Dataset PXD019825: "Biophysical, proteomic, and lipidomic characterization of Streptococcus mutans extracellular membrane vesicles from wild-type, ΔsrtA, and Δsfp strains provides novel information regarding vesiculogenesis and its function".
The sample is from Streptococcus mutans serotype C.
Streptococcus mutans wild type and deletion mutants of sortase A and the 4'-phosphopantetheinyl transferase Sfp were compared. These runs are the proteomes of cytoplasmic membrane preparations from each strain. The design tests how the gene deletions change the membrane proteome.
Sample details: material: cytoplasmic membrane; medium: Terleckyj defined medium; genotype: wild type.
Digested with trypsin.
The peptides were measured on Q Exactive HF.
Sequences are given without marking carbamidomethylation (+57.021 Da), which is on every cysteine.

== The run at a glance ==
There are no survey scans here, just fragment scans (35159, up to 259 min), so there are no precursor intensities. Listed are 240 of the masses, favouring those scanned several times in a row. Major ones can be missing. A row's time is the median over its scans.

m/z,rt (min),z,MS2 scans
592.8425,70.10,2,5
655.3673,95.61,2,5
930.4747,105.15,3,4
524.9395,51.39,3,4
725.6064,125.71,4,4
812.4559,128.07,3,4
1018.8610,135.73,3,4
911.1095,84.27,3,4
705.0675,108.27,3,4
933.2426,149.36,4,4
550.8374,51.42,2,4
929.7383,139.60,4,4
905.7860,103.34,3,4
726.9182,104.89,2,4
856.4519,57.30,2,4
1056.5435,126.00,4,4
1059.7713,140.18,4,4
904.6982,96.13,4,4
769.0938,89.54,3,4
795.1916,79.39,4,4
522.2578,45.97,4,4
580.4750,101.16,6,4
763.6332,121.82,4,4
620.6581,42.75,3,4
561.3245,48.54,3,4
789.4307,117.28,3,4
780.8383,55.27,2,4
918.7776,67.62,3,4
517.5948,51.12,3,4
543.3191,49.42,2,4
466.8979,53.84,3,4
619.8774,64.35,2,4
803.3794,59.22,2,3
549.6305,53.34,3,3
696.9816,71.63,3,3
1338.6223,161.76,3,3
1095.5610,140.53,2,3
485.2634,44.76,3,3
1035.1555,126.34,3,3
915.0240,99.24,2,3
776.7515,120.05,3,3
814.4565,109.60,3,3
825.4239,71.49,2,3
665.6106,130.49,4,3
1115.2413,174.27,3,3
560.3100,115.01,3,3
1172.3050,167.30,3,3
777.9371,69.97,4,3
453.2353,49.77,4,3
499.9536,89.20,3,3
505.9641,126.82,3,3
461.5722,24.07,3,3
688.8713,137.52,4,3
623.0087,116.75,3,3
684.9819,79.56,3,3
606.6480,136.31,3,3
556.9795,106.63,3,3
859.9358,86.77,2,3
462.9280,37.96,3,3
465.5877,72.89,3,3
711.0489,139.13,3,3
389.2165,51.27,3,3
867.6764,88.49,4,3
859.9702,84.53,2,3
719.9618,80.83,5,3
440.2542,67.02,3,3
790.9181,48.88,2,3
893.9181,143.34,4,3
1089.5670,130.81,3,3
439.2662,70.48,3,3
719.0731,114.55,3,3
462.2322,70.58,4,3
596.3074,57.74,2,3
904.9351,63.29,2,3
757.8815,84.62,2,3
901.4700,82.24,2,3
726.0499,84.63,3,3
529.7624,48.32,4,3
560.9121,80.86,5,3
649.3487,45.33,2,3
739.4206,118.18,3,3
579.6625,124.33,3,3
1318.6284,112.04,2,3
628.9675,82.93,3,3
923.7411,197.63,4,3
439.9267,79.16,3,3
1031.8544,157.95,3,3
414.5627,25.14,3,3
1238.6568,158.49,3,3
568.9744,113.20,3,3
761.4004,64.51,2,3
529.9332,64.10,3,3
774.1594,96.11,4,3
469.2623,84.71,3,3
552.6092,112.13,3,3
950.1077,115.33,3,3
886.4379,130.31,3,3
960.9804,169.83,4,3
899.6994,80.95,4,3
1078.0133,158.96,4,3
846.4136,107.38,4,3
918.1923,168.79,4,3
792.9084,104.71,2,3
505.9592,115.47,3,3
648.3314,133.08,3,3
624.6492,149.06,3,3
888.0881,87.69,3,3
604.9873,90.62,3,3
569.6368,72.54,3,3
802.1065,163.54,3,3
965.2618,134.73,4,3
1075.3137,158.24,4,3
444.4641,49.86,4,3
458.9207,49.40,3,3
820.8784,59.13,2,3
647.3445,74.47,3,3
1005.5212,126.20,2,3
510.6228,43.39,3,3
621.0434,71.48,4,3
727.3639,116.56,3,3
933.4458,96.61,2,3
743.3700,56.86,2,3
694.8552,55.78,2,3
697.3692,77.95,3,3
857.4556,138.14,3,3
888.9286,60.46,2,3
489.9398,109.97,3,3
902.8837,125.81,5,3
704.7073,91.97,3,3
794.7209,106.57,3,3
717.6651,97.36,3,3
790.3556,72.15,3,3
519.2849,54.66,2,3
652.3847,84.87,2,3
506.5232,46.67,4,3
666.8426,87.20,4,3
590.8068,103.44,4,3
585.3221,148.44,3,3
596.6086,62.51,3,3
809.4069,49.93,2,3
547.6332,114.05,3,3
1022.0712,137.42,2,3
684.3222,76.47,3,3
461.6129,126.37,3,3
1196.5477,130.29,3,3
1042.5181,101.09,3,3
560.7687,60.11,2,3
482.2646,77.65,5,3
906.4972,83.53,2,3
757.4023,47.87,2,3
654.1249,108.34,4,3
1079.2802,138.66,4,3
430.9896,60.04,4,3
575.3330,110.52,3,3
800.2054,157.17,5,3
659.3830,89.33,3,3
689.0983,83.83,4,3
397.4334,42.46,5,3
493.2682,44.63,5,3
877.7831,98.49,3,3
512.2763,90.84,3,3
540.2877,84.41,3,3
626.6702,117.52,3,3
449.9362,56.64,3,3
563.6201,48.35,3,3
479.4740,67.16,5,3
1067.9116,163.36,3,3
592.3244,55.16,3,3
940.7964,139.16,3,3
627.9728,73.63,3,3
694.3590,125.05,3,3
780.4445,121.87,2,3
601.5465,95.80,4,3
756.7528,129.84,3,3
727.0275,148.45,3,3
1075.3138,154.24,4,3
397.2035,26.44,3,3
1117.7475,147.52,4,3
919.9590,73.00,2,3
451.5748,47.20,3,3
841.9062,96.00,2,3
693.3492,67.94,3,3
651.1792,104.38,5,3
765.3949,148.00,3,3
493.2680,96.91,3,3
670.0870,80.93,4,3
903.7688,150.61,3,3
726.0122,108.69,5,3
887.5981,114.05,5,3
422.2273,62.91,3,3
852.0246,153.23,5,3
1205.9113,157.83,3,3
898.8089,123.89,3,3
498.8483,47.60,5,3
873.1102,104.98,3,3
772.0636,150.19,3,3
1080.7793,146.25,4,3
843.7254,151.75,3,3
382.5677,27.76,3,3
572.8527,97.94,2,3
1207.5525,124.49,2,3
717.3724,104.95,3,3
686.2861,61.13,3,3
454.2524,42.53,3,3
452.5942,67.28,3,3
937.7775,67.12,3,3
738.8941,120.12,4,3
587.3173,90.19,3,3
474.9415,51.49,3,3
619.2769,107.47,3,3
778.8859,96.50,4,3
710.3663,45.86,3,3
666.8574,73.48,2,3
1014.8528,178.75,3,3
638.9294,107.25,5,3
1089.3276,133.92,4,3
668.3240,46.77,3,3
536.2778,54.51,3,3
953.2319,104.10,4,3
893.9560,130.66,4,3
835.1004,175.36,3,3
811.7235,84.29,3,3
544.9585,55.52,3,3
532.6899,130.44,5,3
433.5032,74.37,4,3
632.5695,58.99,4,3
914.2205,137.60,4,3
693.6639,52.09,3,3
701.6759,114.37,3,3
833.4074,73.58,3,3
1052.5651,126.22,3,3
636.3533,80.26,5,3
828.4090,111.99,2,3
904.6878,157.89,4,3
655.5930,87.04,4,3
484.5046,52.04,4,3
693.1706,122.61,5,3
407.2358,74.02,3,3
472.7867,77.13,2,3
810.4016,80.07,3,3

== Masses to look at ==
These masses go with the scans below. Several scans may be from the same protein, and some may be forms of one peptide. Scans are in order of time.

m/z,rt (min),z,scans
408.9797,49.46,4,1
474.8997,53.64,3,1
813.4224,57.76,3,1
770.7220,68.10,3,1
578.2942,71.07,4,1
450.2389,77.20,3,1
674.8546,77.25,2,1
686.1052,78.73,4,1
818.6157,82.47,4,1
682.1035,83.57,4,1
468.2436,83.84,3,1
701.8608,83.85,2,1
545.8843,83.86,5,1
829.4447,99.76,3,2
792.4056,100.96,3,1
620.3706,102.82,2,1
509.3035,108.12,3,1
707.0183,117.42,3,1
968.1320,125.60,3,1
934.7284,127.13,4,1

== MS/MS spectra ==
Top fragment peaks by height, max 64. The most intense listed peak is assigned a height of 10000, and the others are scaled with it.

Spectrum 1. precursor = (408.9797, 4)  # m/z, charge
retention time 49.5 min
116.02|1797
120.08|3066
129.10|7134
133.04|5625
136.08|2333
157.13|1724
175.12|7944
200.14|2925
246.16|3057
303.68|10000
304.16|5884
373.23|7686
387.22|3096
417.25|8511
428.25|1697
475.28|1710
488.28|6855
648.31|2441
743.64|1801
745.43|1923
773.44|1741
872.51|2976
What each peak is:
y1 175.12
y2 304.16
y3 417.25
y4 488.28
y5 648.31
b6 773.44
b6++ 387.22
b7 872.51
b7-NH3++ 428.25
imm F 120.08
imm C(cam) 133.04
Shortlist:
#1 KRFNNIVICAIER: 99%

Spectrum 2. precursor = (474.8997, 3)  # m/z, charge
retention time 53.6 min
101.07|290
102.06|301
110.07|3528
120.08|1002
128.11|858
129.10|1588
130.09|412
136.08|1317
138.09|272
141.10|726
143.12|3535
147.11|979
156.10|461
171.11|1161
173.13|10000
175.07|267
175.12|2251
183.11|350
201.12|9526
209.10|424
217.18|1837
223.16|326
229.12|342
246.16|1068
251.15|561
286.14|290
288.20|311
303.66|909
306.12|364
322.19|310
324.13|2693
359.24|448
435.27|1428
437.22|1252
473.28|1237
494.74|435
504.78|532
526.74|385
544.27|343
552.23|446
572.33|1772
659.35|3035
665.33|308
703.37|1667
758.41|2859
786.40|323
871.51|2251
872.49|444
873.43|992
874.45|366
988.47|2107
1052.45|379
What each peak is:
y1 175.12
y2 288.20
y3 435.27
y4 572.33
y5 703.37
y8 1052.45
y8++ 526.74
b2 201.12
y6-CH4SO 786.40
y7-CH4SO 873.43
y8-CH4SO 988.47
y8-CH4SO++ 494.74
b2-H2O 183.11
a2 173.13
int. AV-CO 143.12
int. AV 171.11
int. AVD 286.14
imm H 110.07
imm F 120.08
Shortlist:
#1 SIAVDSM[Oxidation]MHFIR: 95%

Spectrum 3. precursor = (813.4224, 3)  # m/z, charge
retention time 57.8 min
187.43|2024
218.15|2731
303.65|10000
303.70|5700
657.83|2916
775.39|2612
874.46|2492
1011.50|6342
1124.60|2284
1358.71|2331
What each peak is:
y2 218.15
y8 775.39
y9 874.46
y10 1011.50
y11 1124.60
y13 1358.71
b11++ 657.83
Shortlist:
#1 KAELFSQEFPHIHVVQGDGTAK: 90%

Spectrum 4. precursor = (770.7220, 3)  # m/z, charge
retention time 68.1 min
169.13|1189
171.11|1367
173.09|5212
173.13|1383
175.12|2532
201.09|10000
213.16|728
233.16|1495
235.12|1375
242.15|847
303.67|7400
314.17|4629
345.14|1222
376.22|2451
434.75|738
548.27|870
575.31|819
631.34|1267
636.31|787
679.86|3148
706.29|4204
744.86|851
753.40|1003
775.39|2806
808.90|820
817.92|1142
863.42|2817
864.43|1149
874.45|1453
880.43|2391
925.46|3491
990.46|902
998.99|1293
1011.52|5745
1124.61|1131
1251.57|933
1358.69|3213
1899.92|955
Against scan 3, the neutral mass is about 128.10 Da lighter. The peaks in common include that scan's y8, y9, y10 and y11.
What each peak is:
y4 376.22
y8 775.39
y9 874.45
y10 1011.52
y11 1124.61
y12++ 631.34
y13++ 679.86
y14++ 753.40
y17++ 925.46
y18++ 998.99
b2 201.09
b3 314.17
b5 548.27
b14++ 817.92
b14-H2O++ 808.90
a2 173.09
int. PH 235.12
int. SQE 345.14
Shortlist:
#1 AELFSQEFPHIHVVQGDGTAK: 99%

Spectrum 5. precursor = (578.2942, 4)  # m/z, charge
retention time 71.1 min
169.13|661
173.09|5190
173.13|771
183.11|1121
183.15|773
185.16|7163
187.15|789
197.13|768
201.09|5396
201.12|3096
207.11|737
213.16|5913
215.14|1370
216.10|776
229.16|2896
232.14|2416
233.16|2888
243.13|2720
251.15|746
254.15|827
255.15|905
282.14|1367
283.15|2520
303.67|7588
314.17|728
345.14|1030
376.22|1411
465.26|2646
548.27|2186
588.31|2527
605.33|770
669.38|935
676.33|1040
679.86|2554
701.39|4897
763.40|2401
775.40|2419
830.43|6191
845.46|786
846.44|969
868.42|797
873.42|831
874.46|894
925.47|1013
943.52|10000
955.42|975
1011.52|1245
The same neutral mass as scan 4, in a different charge state, but 3 min later. The peaks in common include scan 4's b3, b5, y4, y8, y9, y10, y13++ and y17++.
What each peak is:
y4 376.22
y8 775.40
y9 874.46
y10 1011.52
y13++ 679.86
y17++ 925.47
b2 201.09
b3 314.17
b5 548.27
b6 676.33
y2-NH3 201.12
a2 173.09
Shortlist:
#1 AELFSQEFPHIHVVQGDGTAK: 99%

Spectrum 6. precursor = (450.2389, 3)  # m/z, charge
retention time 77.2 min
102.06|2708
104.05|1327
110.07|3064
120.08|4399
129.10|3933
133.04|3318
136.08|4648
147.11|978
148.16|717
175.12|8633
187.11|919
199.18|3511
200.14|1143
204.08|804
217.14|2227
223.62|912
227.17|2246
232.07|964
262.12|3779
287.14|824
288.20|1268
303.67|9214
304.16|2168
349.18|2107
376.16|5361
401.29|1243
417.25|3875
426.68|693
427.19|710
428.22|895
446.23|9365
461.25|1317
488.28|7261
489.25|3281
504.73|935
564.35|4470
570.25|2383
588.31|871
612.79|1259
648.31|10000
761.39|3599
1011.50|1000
Compared with scan 1, the neutral mass is about 284.19 Da lighter. The peaks in common include that scan's y1, y2, y3, y4 and y5. Shifted by that mass: scan 1's b6 to 489.25 (b4 here), b7 to 588.31 (b5 here).
What each peak is:
y1 175.12
y2 304.16
y3 417.25
y4 488.28
y5 648.31
y6 761.39
b2 262.12
b3 376.16
b4 489.25
b5 588.31
y2-NH3 287.14
a4 461.25
int. CA-CO 204.08
int. CA 232.07
imm E 102.06
imm F 120.08
imm C(cam) 133.04
Shortlist:
#1 FNNIVICAIER: 99%

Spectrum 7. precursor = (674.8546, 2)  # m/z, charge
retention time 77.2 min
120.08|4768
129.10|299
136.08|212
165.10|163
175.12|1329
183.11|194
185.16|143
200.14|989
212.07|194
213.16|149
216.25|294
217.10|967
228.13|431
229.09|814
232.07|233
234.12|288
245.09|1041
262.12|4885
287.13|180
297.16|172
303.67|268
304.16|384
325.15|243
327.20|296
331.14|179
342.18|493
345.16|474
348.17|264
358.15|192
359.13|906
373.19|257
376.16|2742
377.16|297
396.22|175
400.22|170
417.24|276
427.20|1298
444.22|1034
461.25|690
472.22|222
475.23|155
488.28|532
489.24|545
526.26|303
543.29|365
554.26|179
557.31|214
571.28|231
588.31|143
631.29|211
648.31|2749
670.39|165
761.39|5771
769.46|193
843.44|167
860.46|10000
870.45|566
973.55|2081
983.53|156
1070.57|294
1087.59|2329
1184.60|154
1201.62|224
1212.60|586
The same neutral mass as scan 6, in a different charge state and at about the same time. Recurring here: that scan's b4, b5, y1, y2, y3, y4, y5 and y6.
What each peak is:
y1 175.12
y2 304.16
y3 417.24
y4 488.28
y5 648.31
y6 761.39
y7 860.46
y8 973.55
y9 1087.59
b2 262.12
b3 376.16
b4 489.24
b5 588.31
y2-NH3 287.13
y3-NH3 400.22
y5-NH3 631.29
y7-NH3 843.44
y9-NH3 1070.57
y10-NH3 1184.60
b2-NH3 245.09
b3-H2O 358.15
b3-NH3 359.13
b4-NH3 472.22
b5-NH3 571.28
a2 234.12
a3 348.17
a4 461.25
int. IV-CO 185.16
int. NI-CO 200.14
int. IV 213.16
int. NI 228.13
int. NN 229.09
int. CA 232.07
int. NIV 327.20
int. NNI 342.18
int. ICA 345.16
int. VICA 444.22
imm F 120.08
Shortlist:
#1 FNNIVICAIER: 99%

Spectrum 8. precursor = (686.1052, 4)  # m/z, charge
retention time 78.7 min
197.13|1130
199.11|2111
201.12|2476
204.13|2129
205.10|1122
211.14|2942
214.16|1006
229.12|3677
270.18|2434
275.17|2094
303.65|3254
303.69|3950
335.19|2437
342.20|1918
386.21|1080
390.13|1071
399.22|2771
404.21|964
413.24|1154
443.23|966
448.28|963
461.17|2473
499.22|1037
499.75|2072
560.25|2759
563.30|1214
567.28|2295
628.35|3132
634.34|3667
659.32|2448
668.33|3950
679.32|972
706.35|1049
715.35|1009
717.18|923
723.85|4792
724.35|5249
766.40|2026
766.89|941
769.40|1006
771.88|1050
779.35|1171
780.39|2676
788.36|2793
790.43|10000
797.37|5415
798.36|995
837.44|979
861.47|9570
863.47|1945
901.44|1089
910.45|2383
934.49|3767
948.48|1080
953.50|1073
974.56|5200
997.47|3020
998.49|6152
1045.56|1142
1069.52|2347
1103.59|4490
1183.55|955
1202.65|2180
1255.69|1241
What each peak is:
y4 560.25
y5 659.32
y6 788.36
y7 901.44
y8 998.49
y8++ 499.75
y9 1069.52
b2 199.11
b5 499.22
b14++ 723.85
b15++ 780.39
b9-H2O 863.47
b10-H2O 934.49
b14-NH3++ 715.35
b15-NH3++ 771.88
int. LGV 270.18
int. LEV 342.20
int. ELGV 399.22
b14++ M+1 724.35
Shortlist:
#1 TPNGELGVLANHENLIAPLEVHEM[Oxidation]K: 90%
Further peaks fit a co-eluting peptide: MTPILCCGESLETYEAGK/3 at m/z 686.98, with y2 204.13, y3 275.17, y4 404.21, b4 443.23, y5 567.28, y6 668.33, y7 797.37, y8 910.45

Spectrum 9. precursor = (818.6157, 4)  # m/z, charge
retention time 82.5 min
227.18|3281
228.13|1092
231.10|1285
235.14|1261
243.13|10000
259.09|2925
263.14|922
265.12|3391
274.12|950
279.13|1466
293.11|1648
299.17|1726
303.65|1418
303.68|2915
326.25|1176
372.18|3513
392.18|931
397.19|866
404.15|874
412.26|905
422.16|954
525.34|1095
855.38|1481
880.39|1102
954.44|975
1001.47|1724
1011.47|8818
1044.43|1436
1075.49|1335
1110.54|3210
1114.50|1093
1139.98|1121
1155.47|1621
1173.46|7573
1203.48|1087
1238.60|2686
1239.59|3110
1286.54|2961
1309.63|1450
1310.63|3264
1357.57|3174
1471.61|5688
What each peak is:
y8 1044.43
y9 1173.46
y10 1286.54
y11 1357.57
y12 1471.61
y18++ 1075.49
b2 243.13
b3 372.18
b19++ 1114.50
y9-H2O 1155.47
int. INA 299.17
int. EYV 392.18
int. LINA 412.26
Shortlist:
#1 IEEYVETEEHEEGLINAIEEERHEEES: 90%

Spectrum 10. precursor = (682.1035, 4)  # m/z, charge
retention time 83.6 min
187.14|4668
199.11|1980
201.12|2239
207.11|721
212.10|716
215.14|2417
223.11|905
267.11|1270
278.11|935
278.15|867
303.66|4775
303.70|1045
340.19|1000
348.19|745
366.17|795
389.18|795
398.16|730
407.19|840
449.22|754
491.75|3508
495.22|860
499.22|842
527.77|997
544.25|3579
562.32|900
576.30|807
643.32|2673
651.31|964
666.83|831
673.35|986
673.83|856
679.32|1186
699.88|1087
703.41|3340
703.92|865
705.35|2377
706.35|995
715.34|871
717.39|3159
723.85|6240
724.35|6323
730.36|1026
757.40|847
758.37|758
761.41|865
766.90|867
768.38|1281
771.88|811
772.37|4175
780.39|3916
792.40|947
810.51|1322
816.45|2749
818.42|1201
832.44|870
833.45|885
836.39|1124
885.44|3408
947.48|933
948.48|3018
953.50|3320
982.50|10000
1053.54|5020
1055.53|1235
Against scan 8, this peptide measures about 16.01 Da lighter. The peaks in common include that scan's b2, b5, b14++ and b15++. Moved by the same mass: that scan's y4 to 544.25, y5 to 643.32, y6 to 772.37, y7 to 885.44, y8 to 982.50.
What each peak is:
y2 278.15
y3 407.19
y4 544.25
y5 643.32
y6 772.37
y7 885.44
y8 982.50
y8++ 491.75
y9 1053.54
b2 199.11
b5 499.22
b8 768.38
b13++ 666.83
b14++ 723.85
b15++ 780.39
y3-H2O 389.18
b7-H2O 651.31
b14-NH3++ 715.34
b15-NH3++ 771.88
int. PN 212.10
int. HE 267.11
int. PLE 340.19
int. EVH 366.17
int. PNGE 398.16
int. EVHE 495.22
int. PLEVHE 705.35
b14++ M+1 724.35
Shortlist:
#1 TPNGELGVLANHENLIAPLEVHEMK: 99%

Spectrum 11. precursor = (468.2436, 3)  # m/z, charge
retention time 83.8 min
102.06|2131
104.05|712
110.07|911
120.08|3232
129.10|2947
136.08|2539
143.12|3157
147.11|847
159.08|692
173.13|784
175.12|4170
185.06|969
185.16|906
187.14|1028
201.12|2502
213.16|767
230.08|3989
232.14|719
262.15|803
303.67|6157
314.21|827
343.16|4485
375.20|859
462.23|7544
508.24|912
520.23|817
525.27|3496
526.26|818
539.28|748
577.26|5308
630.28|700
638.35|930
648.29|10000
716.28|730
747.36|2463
What each peak is:
y1 175.12
y3 375.20
y4 462.23
y5 577.26
y6 648.29
y7 747.36
b2 230.08
b3 343.16
y6-H2O 630.28
b5-H2O 525.27
b6-H2O 638.35
int. SA 159.08
int. VT-CO 173.13
int. LV-CO 185.16
int. VT 201.12
int. LV 213.16
int. LVT 314.21
imm E 102.06
Shortlist:
#1 DNLVTIVADSAER: 99%

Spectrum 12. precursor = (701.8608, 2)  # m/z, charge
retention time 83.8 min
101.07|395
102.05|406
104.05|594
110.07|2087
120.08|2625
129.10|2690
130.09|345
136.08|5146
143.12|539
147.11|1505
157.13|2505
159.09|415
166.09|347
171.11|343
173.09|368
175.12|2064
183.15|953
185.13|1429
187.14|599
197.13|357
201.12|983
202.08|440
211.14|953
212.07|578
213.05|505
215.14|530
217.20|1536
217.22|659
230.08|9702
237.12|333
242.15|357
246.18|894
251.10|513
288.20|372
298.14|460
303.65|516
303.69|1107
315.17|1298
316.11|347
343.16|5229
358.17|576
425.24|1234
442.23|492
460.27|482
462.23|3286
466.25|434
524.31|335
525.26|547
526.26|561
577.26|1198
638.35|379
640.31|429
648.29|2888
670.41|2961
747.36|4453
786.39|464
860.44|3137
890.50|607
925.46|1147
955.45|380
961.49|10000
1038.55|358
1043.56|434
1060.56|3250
The same neutral mass as scan 11, in a different charge state and at about the same time. The peaks in common include that scan's b2, b3, y1, y4, y5, y6 and y7.
What each peak is:
y1 175.12
y4 462.23
y5 577.26
y6 648.29
y7 747.36
y8 860.44
y9 961.49
y10 1060.56
b2 230.08
b3 343.16
b4 442.23
y3-NH3 358.17
b2-H2O 212.07
b2-NH3 213.05
b5-H2O 525.26
b6-H2O 638.35
a2 202.08
a3 315.17
int. VA-CO 143.12
int. VA 171.11
int. TI-CO 187.14
int. TI-H2O 197.13
int. VT 201.12
int. TI 215.14
imm E 102.05
Shortlist:
#1 DNLVTIVADSAER: 99%

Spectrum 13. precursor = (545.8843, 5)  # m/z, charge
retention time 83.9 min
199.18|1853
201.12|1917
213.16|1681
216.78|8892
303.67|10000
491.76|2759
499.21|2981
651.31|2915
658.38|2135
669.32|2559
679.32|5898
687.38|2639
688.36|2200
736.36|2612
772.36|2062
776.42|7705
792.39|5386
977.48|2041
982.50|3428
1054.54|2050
Same neutral mass as scan 10, in a different charge state and at about the same time. The peaks in common include that scan's b5, y8 and y8++.
What each peak is:
y8 982.50
y8++ 491.76
b5 499.21
b7 669.32
b7-H2O 651.31
Shortlist:
#1 TPNGELGVLANHENLIAPLEVHEMK: 60%

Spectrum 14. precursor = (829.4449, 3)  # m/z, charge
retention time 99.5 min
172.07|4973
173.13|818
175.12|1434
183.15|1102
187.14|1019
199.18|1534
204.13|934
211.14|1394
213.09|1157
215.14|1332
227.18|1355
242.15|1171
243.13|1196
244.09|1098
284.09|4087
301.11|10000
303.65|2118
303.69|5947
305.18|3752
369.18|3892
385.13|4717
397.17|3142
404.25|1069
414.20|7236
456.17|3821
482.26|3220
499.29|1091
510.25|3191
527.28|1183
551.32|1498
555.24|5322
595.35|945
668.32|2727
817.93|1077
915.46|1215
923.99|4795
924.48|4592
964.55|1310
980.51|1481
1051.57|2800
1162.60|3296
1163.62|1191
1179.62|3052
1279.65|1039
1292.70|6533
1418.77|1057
What each peak is:
y2 204.13
y3 305.18
y4 404.25
y5 551.32
y9 964.55
y10 1051.57
y11 1179.62
y12 1292.70
y16++ 817.93
y18++ 923.99
y19++ 980.51
b2 172.07
b3 301.11
b4 414.20
b5 527.28
y11-NH3 1162.60
y18-NH3++ 915.46
b3-NH3 284.09
b4-NH3 397.17
b5-NH3 510.25
a5 499.29
int. IP-CO 183.15
int. LI-CO 199.18
int. IP 211.14
int. PD 213.09
int. EL-CO 215.14
int. LI 227.18
int. IQ 242.15
int. EL 243.13
int. NE 244.09
int. PDGD 385.13
int. PDGDA 456.17
int. PDGDAV 555.24
Shortlist:
#1 GNELIIPDGDAVIQSGDKIFVTGK: 99%

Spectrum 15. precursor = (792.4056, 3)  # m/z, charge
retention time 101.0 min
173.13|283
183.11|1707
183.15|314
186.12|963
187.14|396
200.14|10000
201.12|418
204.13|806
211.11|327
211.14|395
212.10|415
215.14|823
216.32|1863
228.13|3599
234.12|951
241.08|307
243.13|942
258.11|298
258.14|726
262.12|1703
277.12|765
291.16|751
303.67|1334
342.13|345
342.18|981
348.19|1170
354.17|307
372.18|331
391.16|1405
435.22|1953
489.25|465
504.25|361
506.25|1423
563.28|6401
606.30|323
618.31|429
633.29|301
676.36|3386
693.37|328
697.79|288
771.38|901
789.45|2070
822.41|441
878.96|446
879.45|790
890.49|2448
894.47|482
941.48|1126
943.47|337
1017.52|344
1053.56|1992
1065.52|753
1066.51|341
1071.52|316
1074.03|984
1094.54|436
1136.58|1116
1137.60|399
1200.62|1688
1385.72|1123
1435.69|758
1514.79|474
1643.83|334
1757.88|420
What each peak is:
y2 204.13
y3 291.16
y4 348.19
y5 435.22
y6 506.25
y7 563.28
y8 676.36
y9 789.45
y10 890.49
y11 1053.56
y12 1200.62
y14 1385.72
y14++ 693.37
y15 1514.79
y16 1643.83
y16++ 822.41
y17++ 878.96
y18++ 943.47
y20++ 1074.03
b2 228.13
b3 342.18
b4 489.25
y2-H2O 186.12
y20-NH3++ 1065.52
b2-NH3 211.11
a2 200.14
int. TL-CO 187.14
int. TL 215.14
int. NF-CO 234.12
int. EL 243.13
int. NF 262.12
int. FE 277.12
int. ELE-H2O 354.17
int. ELE 372.18
int. NFE 391.16
int. INFE 504.25
y17++ M+1 879.45
Shortlist:
#1 NINFELEEGKFYTLLGASGSGK selected as M+1: 99%

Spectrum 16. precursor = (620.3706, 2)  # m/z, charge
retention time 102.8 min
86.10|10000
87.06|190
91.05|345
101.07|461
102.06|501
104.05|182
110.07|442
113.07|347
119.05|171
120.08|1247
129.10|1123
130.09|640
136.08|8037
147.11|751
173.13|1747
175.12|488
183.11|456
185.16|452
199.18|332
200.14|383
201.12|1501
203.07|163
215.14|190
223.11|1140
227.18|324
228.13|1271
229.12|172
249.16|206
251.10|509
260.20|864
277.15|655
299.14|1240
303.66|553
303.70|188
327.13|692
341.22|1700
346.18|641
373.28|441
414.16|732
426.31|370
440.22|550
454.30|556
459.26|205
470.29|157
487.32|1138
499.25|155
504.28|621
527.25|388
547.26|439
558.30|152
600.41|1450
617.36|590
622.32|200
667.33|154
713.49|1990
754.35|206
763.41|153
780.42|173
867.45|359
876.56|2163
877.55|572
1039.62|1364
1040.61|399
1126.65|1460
What each peak is:
y1 147.11
y2 260.20
y3 373.28
y4 487.32
y5 600.41
y6 713.49
y7 876.56
y8 1039.62
y9 1126.65
b2 201.12
b4 527.25
b7 867.45
y1-H2O 129.10
y1-NH3 130.09
y4-NH3 470.29
b2-H2O 183.11
b3-H2O 346.18
b5-H2O 622.32
a2 173.13
a4 499.25
int. LL-CO 199.18
int. LN-CO 200.14
int. SY-CO 223.11
int. LL 227.18
int. LN 228.13
int. YL-CO 249.16
int. SY 251.10
int. YL 277.15
int. YY-CO 299.14
int. YY 327.13
int. LLN 341.22
int. SYY 414.16
int. YYL 440.22
int. LLNI 454.30
int. YLLN 504.28
imm L/I 86.10
imm N 87.06
imm Y 136.08
Shortlist:
#1 ISYYLLNILK: 99%

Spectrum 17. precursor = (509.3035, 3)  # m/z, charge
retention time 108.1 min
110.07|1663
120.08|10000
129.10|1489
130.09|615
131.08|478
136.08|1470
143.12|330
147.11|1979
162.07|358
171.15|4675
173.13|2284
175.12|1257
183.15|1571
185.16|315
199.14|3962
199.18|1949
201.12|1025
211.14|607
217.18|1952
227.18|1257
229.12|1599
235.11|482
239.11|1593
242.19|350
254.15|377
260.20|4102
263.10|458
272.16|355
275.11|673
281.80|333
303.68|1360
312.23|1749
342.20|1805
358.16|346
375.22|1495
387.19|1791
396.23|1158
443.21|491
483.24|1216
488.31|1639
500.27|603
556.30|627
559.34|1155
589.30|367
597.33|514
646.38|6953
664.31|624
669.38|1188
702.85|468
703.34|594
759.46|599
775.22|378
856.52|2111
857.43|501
What each peak is:
y1 147.11
y2 260.20
y3 375.22
y4 488.31
y5 559.34
y6 646.38
y7 759.46
y8 856.52
b2 199.14
b3 312.23
b6 669.38
y1-H2O 129.10
y1-NH3 130.09
y2-H2O 242.19
a2 171.15
int. LS-CO 173.13
int. PL-CO 183.15
int. LL-CO 199.18
int. LS 201.12
int. PL 211.14
int. LL 227.18
int. LD 229.12
int. LSA-H2O 254.15
int. LSA 272.16
int. LLD 342.20
int. LDE 358.16
int. SALD 387.19
int. PLSALD 597.33
Shortlist:
#1 VVLLDEPLSALDLK selected as M+1: 99%

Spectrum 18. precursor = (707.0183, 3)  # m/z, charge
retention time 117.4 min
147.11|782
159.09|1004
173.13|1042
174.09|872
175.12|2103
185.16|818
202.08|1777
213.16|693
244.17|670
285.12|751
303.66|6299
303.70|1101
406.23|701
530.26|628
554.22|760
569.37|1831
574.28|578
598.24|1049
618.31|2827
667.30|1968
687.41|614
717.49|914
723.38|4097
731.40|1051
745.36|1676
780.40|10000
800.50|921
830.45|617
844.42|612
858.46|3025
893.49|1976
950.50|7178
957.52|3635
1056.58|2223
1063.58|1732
What each peak is: none made
Shortlist: unassigned
Seems to contain ions of: IKSDSDVLVVIGIGGSYLGAR/3 at m/z 707.06, with y1 175.12, y7 723.38, y8 780.40, b8 858.46, y9 893.49, y10 950.50, b9 957.52

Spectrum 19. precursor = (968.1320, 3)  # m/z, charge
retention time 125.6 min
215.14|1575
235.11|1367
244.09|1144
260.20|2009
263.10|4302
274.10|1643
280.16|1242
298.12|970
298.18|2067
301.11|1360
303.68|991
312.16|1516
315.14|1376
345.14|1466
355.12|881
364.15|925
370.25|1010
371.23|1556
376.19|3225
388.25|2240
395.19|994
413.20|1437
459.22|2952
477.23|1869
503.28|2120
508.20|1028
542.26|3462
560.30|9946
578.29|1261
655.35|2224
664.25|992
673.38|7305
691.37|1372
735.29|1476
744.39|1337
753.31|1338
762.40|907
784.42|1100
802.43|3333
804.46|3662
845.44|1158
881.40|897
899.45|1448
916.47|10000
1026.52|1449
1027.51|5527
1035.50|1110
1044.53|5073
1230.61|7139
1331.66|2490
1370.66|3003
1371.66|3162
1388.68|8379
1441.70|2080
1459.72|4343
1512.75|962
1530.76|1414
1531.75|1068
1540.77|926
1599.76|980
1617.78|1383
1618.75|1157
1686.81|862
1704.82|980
What each peak is:
y2 260.20
y3 388.25
y4 503.28
y5 560.30
y6 673.38
y7 802.43
y8 916.47
y9 1044.53
y10 1230.61
y11 1331.66
y12 1388.68
y13 1459.72
y14 1530.76
y15 1617.78
y16 1704.82
b2 263.10
b3 376.19
b4 477.23
b6 691.37
b7 762.40
b10 1035.50
y3-H2O 370.25
y3-NH3 371.23
y7-H2O 784.42
y8-NH3 899.45
y9-H2O 1026.52
y9-NH3 1027.51
y12-H2O 1370.66
y12-NH3 1371.66
y13-H2O 1441.70
y14-H2O 1512.75
y15-H2O 1599.76
y16-H2O 1686.81
b4-H2O 459.22
b7-H2O 744.39
b8-H2O 845.44
a2 235.11
int. LT 215.14
int. NE 244.09
int. TGD 274.10
int. GDQ 301.11
int. WQ 315.14
int. ATGD 345.14
Shortlist:
#1 FDLTTIATGDYSSAAGTWQNELGDQLK: 99%

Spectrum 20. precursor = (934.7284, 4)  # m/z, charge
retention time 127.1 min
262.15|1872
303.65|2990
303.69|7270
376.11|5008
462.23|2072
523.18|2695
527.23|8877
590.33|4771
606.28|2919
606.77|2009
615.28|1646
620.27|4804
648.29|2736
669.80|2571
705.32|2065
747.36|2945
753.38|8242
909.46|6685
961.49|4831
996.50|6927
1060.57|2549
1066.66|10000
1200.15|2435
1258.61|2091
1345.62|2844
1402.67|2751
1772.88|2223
What each peak is:
y4 462.23
y6 648.29
y7 747.36
y9 961.49
y10 1060.57
b5 615.28
b9++ 527.23
b10++ 620.27
b11++ 669.80
b12++ 705.32
b33-NH3++ 1772.88
Shortlist:
#1 RIDDDSHVDWVAVN[Deamidated]GGIIEIKDNLVTIVADSAER: 45%
#2 RIDDDSHVDWVAVNGGIIEIKDNLVTIVADSAER selected as M+1: 35%
#3 RIDDDSHVDWVAVNGGIIEIKDN[Deamidated]LVTIVADSAER: 10%
A deamidated peptide is hard to tell from a heavier isotope of the unmodified one.

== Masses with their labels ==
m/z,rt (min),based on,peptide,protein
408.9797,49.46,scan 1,KRFNNIVICAIER,trkA
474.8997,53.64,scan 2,SIAVDSM[Oxidation]MHFIR,trkA
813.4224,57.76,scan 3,KAELFSQEFPHIHVVQGDGTAK,trkA
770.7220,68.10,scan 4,AELFSQEFPHIHVVQGDGTAK,trkA
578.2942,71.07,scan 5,AELFSQEFPHIHVVQGDGTAK,trkA
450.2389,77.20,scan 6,FNNIVICAIER,trkA
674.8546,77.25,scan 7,FNNIVICAIER,trkA
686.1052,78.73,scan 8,TPNGELGVLANHENLIAPLEVHEM[Oxidation]K,atpC
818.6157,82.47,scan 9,IEEYVETEEHEEGLINAIEEERHEEES,potA
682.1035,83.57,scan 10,TPNGELGVLANHENLIAPLEVHEMK,atpC
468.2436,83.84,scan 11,DNLVTIVADSAER,atpC
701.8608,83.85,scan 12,DNLVTIVADSAER,atpC
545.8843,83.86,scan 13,TPNGELGVLANHENLIAPLEVHEMK (uncertain),"atpC, if the peptide is right"
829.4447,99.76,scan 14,GNELIIPDGDAVIQSGDKIFVTGK,trkA
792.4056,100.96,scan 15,NINFELEEGKFYTLLGASGSGK selected as M+1,potA
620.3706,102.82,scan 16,ISYYLLNILK,trkA
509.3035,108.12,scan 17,VVLLDEPLSALDLK selected as M+1,potA
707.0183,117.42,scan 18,unknown,-
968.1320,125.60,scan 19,FDLTTIATGDYSSAAGTWQNELGDQLK,DUF6287 domain-containing protein (A0A0H5ATQ9)
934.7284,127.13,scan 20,RIDDDSHVDWVAVN[Deamidated]GGIIEIKDNLVTIVADSAER (uncertain),atpC

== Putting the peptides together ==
- Scans 1, 2, 3, 4, 5, 6, 7, 14 and 16: 7 peptides of Trk system potassium uptake protein TrkA (trkA, Q8DSR3). These scans cover residues 173-209, 236-245, 262-283 and 348-359 of its 451 residues.
- Scans 8, 10, 11, 12 and 20: 3 peptides of ATP synthase epsilon chain (atpC, P95790). These scans cover residues 27-51 and 54-87 of its 138 residues. Scan 13 may belong here too.
- Scans 9, 15 and 17: 3 peptides of Spermidine/putrescine import ATP-binding protein PotA (potA, Q8DUF7). These scans cover residues 25-46, 158-171 and 358-384 of its 384 residues.